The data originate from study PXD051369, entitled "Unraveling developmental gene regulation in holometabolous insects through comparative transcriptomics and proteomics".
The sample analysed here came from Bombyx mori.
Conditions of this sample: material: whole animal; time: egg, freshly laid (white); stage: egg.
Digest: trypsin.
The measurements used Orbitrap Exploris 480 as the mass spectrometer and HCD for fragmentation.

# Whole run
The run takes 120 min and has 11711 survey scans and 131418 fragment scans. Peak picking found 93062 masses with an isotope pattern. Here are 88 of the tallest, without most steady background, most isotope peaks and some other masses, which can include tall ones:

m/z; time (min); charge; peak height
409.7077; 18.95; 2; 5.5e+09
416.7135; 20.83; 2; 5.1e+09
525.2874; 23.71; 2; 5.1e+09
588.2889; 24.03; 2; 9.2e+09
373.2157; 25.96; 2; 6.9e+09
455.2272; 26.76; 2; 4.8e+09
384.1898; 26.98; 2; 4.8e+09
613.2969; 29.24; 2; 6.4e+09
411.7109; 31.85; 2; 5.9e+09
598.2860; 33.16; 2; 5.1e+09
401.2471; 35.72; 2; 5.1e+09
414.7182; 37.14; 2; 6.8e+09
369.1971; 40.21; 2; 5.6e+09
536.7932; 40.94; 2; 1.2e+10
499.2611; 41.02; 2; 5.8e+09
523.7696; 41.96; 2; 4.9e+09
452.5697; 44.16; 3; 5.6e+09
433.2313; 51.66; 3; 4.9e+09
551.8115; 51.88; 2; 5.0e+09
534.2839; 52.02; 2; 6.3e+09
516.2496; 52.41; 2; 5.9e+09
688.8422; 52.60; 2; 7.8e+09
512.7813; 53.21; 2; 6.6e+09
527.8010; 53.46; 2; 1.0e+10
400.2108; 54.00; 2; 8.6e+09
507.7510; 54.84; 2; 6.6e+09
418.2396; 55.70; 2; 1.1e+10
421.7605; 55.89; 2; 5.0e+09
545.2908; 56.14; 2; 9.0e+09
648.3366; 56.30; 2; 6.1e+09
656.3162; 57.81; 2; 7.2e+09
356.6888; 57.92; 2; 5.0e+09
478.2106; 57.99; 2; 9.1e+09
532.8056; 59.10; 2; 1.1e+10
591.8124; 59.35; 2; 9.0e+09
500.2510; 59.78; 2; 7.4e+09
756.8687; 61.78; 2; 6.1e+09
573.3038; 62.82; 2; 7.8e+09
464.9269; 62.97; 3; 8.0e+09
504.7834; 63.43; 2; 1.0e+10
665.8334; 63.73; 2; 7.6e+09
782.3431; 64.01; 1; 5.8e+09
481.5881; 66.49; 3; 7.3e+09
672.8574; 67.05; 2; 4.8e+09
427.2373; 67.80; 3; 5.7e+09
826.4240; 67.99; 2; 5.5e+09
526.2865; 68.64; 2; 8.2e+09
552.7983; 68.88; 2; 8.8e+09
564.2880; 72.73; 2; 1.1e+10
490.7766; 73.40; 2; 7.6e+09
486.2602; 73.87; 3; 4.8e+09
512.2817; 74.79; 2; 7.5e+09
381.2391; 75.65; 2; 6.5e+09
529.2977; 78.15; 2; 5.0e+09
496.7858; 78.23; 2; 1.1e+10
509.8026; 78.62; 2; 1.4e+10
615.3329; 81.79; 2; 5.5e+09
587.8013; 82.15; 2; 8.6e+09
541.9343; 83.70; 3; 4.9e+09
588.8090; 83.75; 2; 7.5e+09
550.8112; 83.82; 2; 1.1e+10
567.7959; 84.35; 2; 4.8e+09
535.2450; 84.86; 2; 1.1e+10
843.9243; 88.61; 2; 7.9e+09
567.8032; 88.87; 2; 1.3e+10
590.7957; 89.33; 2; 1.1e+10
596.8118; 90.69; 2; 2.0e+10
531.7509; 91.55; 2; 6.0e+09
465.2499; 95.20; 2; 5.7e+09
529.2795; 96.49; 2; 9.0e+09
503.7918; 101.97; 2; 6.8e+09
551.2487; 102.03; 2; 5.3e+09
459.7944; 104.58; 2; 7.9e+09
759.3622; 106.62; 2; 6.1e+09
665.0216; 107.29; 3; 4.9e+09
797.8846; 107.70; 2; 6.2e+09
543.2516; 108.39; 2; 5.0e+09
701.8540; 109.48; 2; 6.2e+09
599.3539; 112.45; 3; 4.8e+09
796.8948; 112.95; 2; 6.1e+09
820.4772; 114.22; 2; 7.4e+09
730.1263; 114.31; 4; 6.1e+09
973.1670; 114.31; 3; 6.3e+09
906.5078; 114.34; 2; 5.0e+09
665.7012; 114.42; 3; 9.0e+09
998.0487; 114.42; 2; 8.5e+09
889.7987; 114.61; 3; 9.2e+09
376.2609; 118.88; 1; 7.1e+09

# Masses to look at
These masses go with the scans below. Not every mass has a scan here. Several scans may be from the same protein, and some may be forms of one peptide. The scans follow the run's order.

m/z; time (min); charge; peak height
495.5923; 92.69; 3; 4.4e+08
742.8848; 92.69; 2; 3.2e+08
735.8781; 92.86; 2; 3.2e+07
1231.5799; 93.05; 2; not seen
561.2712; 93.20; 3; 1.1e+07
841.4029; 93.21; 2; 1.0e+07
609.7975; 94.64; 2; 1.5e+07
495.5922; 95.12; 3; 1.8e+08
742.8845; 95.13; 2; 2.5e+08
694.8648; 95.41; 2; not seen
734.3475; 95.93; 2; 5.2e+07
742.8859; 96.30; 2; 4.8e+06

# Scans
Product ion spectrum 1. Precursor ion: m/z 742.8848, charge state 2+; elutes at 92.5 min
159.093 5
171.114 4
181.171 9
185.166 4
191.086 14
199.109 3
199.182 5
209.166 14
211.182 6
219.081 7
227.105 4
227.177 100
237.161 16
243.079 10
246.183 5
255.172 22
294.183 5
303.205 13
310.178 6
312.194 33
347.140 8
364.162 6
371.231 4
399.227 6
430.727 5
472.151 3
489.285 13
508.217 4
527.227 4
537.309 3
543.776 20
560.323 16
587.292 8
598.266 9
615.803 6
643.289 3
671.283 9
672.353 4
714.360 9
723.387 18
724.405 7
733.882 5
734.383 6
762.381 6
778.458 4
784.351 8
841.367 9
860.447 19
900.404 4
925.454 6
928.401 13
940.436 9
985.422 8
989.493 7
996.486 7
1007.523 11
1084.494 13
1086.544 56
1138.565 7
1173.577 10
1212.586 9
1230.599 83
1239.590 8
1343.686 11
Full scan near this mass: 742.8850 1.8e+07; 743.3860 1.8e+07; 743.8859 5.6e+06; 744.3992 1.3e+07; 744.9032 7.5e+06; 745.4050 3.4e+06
Hits:
#1 [+42.0106]-VIGSPEHYAWGVK [0.75]
From: a variant or close relative of Low molecular mass lipoprotein 3 (LP3, Q00802), if the peptide is right
Peaks accounted for:
227.177	a2
1230.599	y11
1086.544	y9
312.194	b3
255.172	b2
543.776	y9^2+
860.447	y7
723.387	y6
237.161	b2-18
560.323	y5
489.285	y4
303.205	y3
1343.686	y12
1173.577	y10
1212.586	y11-18
598.266	internal PEHYA
784.351	internal PEHYAW
1239.590	b11
587.292	y10^2+
989.493	y8
996.486	b9
734.383	a7
925.454	b8
399.227	b4
762.381	b7
364.162	internal PEH
615.803	y11^2+
430.727	y7^2+
159.093	Imm-W
246.183	y2
733.882	p-18^2+
294.183	b3-18
227.105	internal PE
171.114	internal IG
527.227	internal PEHY
371.231	a4
199.109	internal PE-28

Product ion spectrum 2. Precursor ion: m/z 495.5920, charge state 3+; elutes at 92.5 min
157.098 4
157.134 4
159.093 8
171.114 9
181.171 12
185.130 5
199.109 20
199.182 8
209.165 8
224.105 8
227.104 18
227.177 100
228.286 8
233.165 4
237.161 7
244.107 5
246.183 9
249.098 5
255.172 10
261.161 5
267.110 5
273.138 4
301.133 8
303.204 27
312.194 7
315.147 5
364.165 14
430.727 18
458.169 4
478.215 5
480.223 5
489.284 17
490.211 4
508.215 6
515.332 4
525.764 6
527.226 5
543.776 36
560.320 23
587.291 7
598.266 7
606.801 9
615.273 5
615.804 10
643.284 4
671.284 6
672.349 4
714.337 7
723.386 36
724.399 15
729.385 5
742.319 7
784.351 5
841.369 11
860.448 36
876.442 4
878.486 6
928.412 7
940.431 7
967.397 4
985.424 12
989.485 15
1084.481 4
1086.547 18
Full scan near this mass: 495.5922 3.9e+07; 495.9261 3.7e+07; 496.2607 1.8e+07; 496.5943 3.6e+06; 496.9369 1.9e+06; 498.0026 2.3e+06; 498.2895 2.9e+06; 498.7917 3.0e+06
Hits:
#1 [+42.0106]-VIGSPEHYAWGVK [0.85]
From: a variant or close relative of Low molecular mass lipoprotein 3 (LP3, Q00802)
Peaks accounted for:
227.177	a2
860.448	y7
543.776	y9^2+
723.386	y6
303.204	y3
560.320	y5
199.109	internal PE-28
1086.547	y9
430.727	y7^2+
227.104	internal PE
489.284	y4
989.485	y8
364.165	internal PEH
615.804	y11^2+
255.172	b2
171.114	internal IG
606.801	y11-18^2+
246.183	y2
159.093	Imm-W
301.133	internal HY
587.291	y10^2+
312.194	b3
598.266	internal PEHYA
237.161	b2-18
527.226	internal PEHY
784.351	internal PEHYAW
267.110	internal EH
478.215	internal YAWG
249.098	internal EH-18
315.147	internal AWG
273.138	internal HY-28
157.098	internal GV
672.349	y12^2+

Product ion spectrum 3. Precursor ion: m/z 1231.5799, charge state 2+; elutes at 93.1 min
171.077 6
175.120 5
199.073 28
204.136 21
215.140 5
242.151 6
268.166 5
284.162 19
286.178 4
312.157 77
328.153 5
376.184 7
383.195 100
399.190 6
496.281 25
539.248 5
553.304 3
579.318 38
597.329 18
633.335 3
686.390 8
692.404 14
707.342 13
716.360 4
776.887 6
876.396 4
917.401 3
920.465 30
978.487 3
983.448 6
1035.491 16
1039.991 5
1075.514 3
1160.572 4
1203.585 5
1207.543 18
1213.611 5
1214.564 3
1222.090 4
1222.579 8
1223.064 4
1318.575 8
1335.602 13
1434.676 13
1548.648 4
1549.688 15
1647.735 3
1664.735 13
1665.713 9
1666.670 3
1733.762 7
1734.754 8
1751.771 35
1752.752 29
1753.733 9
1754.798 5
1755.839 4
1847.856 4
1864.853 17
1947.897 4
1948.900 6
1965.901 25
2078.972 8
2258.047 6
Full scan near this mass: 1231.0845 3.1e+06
Hits:
#1 [+42.0106]-DGLAVTLSNDVQGDDGRPAYGDGK [0.70]
From: a variant or close relative of Low molecular mass lipoprotein 3 (LP3, Q00802), if the peptide is right
Peaks accounted for:
920.465	y9
204.136	y2
1207.543	y12
1035.491	y10
1549.688	y15
1335.602	y13
1434.676	y14
707.342	y7
1734.754	y17-17 M+1
1222.579	p-18^2+
1318.575	y13-17
376.184	y4
1733.762	y17-17
399.190	b4
1948.900	y19-17 M+1
242.151	internal GLA
539.248	y5
328.153	b3
1947.897	y19-17
1755.839	b17
1223.064	p-17^2+

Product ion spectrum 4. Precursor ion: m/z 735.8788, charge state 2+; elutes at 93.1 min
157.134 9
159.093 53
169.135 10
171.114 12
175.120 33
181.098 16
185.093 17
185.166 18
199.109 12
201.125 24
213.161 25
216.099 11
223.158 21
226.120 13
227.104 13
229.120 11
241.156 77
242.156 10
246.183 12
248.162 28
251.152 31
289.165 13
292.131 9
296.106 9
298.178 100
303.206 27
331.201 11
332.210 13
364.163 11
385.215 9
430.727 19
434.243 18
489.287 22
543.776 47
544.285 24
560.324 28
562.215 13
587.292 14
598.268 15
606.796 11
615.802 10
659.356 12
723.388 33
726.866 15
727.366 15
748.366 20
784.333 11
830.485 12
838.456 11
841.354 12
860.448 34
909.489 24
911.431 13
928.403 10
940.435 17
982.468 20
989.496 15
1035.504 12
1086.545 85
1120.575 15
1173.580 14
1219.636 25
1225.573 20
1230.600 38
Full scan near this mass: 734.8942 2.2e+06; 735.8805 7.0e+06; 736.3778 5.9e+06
Against scan 2, the neutral mass is about 14.01 Da lighter. Recurring here: that scan's y6, y7, y7^2+, y8, y9, y9^2+, y10^2+ and y11^2+. Moved by the same mass: that scan's b2 to 241.156, b3 to 298.178.
Hits:
#1 [+27.9949]-VIGSPEHYAWGVK [0.85]
From: a variant or close relative of Low molecular mass lipoprotein 3 (LP3, Q00802)
Peaks accounted for:
298.178	b3
1086.545	y9
241.156	b2
159.093	Imm-W
543.776	y9^2+
1230.600	y11
860.448	y7
723.388	y6
560.324	y5
303.206	y3
213.161	a2
489.287	y4
982.468	b9
748.366	b7
1225.573	b11
430.727	y7^2+
185.093	internal SP
598.268	internal PEHYA
727.366	p-17^2+
989.496	y8
726.866	p-18^2+
587.292	y10^2+
1173.580	y10
911.431	b8
227.104	internal PE
246.183	y2
199.109	internal PE-28
171.114	internal IG
364.163	internal PEH
606.796	y11-18^2+
615.802	y11^2+
385.215	b4

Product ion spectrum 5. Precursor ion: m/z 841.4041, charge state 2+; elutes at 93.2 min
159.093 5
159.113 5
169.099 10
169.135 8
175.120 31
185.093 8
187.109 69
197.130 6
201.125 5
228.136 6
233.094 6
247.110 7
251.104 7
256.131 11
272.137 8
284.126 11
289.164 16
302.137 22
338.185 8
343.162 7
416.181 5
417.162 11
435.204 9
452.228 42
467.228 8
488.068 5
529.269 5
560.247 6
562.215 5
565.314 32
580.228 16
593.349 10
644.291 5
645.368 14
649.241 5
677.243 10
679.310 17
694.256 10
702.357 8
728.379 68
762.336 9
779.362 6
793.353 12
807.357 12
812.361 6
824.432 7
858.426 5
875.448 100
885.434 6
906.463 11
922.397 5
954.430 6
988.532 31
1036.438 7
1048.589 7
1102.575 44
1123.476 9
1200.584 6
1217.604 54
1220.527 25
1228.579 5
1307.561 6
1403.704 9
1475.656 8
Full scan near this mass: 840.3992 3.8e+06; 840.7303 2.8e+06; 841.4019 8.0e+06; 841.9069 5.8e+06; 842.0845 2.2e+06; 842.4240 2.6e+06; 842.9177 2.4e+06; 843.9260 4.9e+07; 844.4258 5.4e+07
Hits:
#1 YDK[+58.0055]DNLFYIYNR [0.75]
From: a variant or close relative of Low molecular mass lipoprotein 3 (LP3, Q00802), if the peptide is right
Peaks accounted for:
875.448	y6
728.379	y5
1217.604	y9
1102.575	y8
452.228	y3
565.314	y4
175.120	y1
988.532	y7
302.137	internal DK[+58.0055]
289.164	y2
580.228	b4
807.357	b6
417.162	internal DK[+58.0055]D
677.243	b5-17
1403.704	y10
435.204	y3-17
702.357	y10^2+
272.137	y2-17
251.104	a2
343.162	internal DNL
954.430	b7
779.362	a6
1200.584	y9-17
228.136	internal NL
529.269	internal K[+58.0055]DNL
562.215	b4-18
416.181	internal K[+58.0055]DN
858.426	y6-17

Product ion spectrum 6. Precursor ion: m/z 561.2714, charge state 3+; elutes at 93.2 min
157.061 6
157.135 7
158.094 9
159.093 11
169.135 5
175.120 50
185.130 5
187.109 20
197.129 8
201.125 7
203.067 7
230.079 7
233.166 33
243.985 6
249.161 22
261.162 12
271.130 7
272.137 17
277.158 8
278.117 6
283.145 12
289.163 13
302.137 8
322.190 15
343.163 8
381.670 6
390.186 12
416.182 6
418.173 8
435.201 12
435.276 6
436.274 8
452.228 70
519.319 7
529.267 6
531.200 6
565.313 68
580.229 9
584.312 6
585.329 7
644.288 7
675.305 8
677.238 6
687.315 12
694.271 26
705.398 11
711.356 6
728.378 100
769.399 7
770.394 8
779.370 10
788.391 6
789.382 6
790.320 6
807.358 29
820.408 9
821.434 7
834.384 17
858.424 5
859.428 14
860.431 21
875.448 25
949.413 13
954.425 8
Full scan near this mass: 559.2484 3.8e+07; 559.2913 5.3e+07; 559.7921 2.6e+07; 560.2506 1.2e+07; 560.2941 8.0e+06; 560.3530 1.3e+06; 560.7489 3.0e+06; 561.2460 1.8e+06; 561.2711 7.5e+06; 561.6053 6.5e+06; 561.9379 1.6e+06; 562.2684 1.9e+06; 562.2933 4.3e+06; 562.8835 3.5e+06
Hits:
#1 YDK[+58.0055]DNLFYIYNR [0.70]
From: a variant or close relative of Low molecular mass lipoprotein 3 (LP3, Q00802), if the peptide is right
Peaks accounted for:
728.378	y5
452.228	y3
565.313	y4
175.120	y1
233.166	internal LF-28
807.358	b6
694.271	b5
875.448	y6
249.161	internal YI-28
272.137	y2-17
289.163	y2
435.201	y3-17
261.162	internal LF
580.229	b4
158.094	y1-17
277.158	internal YI
954.425	b7
343.163	internal DNL
302.137	internal DK[+58.0055]
230.079	internal DN
711.356	y5-17
529.267	internal K[+58.0055]DNL
416.182	internal K[+58.0055]DN
278.117	internal YN
858.424	y6-17

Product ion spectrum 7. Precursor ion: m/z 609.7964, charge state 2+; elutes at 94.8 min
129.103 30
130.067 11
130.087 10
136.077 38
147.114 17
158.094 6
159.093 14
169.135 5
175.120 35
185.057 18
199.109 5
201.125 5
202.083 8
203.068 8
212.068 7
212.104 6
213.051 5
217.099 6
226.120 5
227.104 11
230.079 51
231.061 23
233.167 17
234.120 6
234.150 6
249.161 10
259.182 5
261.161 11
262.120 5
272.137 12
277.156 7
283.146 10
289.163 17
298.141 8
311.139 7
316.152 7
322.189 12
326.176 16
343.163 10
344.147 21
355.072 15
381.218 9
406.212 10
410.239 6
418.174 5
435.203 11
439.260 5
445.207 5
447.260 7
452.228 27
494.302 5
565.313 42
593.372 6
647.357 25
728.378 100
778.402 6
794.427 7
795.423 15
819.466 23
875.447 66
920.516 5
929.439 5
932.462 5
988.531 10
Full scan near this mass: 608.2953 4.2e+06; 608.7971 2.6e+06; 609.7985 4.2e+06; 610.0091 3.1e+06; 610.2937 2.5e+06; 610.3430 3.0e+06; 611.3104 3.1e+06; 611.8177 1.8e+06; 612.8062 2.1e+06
Hits:
#1 DN[+0.9840]LFYIYNR [0.90]
From: a variant or close relative of Low molecular mass lipoprotein 3 (LP3, Q00802)
Peaks accounted for:
728.378	y5
875.447	y6
565.313	y4
136.077	Imm-Y
175.120	y1
452.228	y3
231.061	b2
344.147	b3
233.167	internal LF-28
289.163	y2
272.137	y2-17
435.203	y3-17
261.161	internal LF
283.146	internal FY-28
249.161	internal YI-28
988.531	y7
203.068	a2
277.156	internal YI
311.139	internal FY
316.152	a3
158.094	y1-17
213.051	b2-18

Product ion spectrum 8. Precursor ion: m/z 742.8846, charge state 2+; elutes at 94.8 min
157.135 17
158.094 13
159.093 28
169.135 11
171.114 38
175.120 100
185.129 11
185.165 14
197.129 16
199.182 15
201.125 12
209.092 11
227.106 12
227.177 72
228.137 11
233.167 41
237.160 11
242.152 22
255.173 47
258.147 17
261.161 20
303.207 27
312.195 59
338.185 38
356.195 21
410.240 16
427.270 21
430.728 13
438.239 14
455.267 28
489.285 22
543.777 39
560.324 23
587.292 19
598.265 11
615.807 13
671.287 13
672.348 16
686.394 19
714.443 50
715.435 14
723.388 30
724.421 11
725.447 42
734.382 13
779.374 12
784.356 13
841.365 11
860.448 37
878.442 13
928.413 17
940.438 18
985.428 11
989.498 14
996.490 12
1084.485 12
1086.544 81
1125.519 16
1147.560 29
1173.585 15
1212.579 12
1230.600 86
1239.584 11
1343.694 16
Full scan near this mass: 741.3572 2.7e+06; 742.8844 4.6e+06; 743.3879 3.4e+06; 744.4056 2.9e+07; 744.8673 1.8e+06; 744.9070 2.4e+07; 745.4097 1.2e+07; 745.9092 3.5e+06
The same neutral mass as scan 2, in a different charge state, but 2 min later. Shared peaks include scan 2's y7, y7^2+, y8, y9, y9^2+, y10^2+, y11^2+ and y12^2+.
Hits:
#1 [+42.0106]-VIGSPEHYAWGVK [0.85]
From: a variant or close relative of Low molecular mass lipoprotein 3 (LP3, Q00802)
Peaks accounted for:
1230.600	y11
1086.544	y9
227.177	a2
312.195	b3
255.173	b2
543.777	y9^2+
171.114	internal IG
860.448	y7
723.388	y6
159.093	Imm-W
303.207	y3
560.324	y5
489.285	y4
587.292	y10^2+
258.147	internal IGS
672.348	y12^2+
1343.694	y12
1173.585	y10
989.498	y8
430.728	y7^2+
615.807	y11^2+
1212.579	y11-18
227.106	internal PE
996.490	b9
209.092	internal PE-18
598.265	internal PEHYA
1239.584	b11
237.160	b2-18

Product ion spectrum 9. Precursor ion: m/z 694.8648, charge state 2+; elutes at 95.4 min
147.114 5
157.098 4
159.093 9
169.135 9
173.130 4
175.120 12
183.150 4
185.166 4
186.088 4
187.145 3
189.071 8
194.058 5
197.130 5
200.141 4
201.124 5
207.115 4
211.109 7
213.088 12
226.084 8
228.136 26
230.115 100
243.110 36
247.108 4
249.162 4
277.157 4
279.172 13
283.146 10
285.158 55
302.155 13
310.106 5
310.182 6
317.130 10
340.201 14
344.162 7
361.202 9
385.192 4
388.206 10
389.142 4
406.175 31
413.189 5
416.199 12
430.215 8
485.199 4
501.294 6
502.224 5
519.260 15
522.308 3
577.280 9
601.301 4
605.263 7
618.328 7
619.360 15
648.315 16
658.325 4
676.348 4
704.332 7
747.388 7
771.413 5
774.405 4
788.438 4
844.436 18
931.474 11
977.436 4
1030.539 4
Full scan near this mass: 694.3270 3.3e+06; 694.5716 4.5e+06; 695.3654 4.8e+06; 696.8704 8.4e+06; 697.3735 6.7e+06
Hits:
#1 NQYLVLGVGTNPN [0.99]
From: a variant or close relative of Low molecular mass lipoprotein 3 (LP3, Q00802)
Peaks accounted for:
230.115	y2
243.110	b2
406.175	b3
519.260	b4
213.088	y2-17
226.084	b2-17
344.162	y3
618.328	b5
502.224	y5
771.413	y8
389.142	b3-17
485.199	y5-17
601.301	y6
788.438	b7
658.325	y7

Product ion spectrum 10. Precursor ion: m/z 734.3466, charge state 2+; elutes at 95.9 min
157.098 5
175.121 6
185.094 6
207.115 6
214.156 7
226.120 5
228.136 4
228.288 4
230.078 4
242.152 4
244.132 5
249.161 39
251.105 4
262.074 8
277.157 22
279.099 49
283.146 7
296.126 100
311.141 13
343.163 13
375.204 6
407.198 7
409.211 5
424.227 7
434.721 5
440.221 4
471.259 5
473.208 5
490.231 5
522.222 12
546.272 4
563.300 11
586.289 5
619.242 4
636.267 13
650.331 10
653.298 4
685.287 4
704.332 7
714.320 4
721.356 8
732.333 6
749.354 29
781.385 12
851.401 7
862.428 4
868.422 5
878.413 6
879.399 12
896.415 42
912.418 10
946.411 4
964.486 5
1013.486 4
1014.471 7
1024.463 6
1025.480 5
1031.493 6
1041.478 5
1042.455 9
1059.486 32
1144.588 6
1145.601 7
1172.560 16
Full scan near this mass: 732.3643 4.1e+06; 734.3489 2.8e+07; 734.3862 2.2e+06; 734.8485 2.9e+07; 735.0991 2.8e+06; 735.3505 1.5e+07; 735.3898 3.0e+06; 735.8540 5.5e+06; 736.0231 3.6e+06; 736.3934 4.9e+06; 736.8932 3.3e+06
Hits:
#1 YDKDNLFYIYN [0.99]
From: a variant or close relative of Low molecular mass lipoprotein 3 (LP3, Q00802)
Peaks accounted for:
296.126	y2
279.099	b2
896.415	b7
249.161	internal YI-28
1059.486	b8
749.354	b6
277.157	internal YI
1172.560	b9
311.141	internal FY
343.163	internal DNL
636.267	b5
879.399	b7-17
522.222	b4
1042.455	b8-17
721.356	a6
424.227	internal LFY
283.146	internal FY-28
407.198	b3
1031.493	a8
375.204	internal NLF
878.413	b7-18
471.259	internal KDNL
409.211	y3
1041.478	b8-18
868.422	a7
244.132	internal DK
490.231	internal DNLF
251.105	a2
619.242	b5-17
228.136	internal NL
440.221	internal YIY
230.078	internal DN

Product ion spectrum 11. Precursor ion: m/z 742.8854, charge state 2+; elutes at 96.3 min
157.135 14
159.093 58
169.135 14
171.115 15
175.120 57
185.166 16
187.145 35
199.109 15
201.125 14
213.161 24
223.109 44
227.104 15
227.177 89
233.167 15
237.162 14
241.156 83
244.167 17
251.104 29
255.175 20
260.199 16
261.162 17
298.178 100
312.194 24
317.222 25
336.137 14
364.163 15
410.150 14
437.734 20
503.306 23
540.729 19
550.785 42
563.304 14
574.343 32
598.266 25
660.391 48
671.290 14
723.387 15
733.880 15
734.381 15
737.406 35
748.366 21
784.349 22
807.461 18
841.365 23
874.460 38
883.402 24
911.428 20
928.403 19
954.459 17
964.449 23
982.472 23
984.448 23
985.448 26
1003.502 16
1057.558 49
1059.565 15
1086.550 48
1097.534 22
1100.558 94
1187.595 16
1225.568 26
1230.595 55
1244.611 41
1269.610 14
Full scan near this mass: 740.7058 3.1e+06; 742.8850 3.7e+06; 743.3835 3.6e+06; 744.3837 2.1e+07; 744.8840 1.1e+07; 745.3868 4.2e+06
Hits:
#1 [+42.0106]-VVGSPEHYAWGIK [0.85]
From: a variant or close relative of Low molecular mass lipoprotein 3 (LP3, Q00802)
Peaks accounted for:
298.178	b3
1100.558	y9
241.156	b2
159.093	Imm-W
550.785	y9^2+
1244.611	y11
874.460	y7
737.406	y6
574.343	y5
1225.568	b11
317.222	y3
598.266	internal PEHYA
213.161	a2
982.472	b9
503.306	y4
964.449	b9-18
784.349	internal PEHYAW
748.366	b7
437.734	y7^2+
911.428	b8
1003.502	y8
1187.595	y10
260.199	y2
734.381	p-17^2+
171.115	internal GI
227.104	internal PE
364.163	internal PEH
199.109	internal PE-28
733.880	p-18^2+

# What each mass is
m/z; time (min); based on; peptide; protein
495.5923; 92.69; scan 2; [+42.0106]-VIGSPEHYAWGVK; a variant or close relative of LP3
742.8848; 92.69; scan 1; [+42.0106]-VIGSPEHYAWGVK (uncertain); a variant or close relative of LP3, if the peptide is right
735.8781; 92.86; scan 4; [+27.9949]-VIGSPEHYAWGVK; a variant or close relative of LP3
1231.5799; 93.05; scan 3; [+42.0106]-DGLAVTLSNDVQGDDGRPAYGDGK (uncertain); a variant or close relative of LP3, if the peptide is right
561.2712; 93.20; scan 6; YDK[+58.0055]DNLFYIYNR (uncertain); a variant or close relative of LP3, if the peptide is right
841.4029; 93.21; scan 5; YDK[+58.0055]DNLFYIYNR (uncertain); a variant or close relative of LP3, if the peptide is right
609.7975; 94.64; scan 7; DN[+0.9840]LFYIYNR; a variant or close relative of LP3
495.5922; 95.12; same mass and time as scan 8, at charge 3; [+42.0106]-VIGSPEHYAWGVK; a variant or close relative of LP3
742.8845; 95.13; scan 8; [+42.0106]-VIGSPEHYAWGVK; a variant or close relative of LP3
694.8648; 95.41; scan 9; NQYLVLGVGTNPN; a variant or close relative of LP3
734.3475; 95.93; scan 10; YDKDNLFYIYN; a variant or close relative of LP3
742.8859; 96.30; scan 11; [+42.0106]-VVGSPEHYAWGIK; a variant or close relative of LP3

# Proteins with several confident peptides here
- Scans 2, 4, 7, 8, 9, 10 and 11: 5 peptides of Low molecular mass lipoprotein 3 (LP3, Q00802) or of its close relatives. Scans 1, 3, 5 and 6 may belong here too.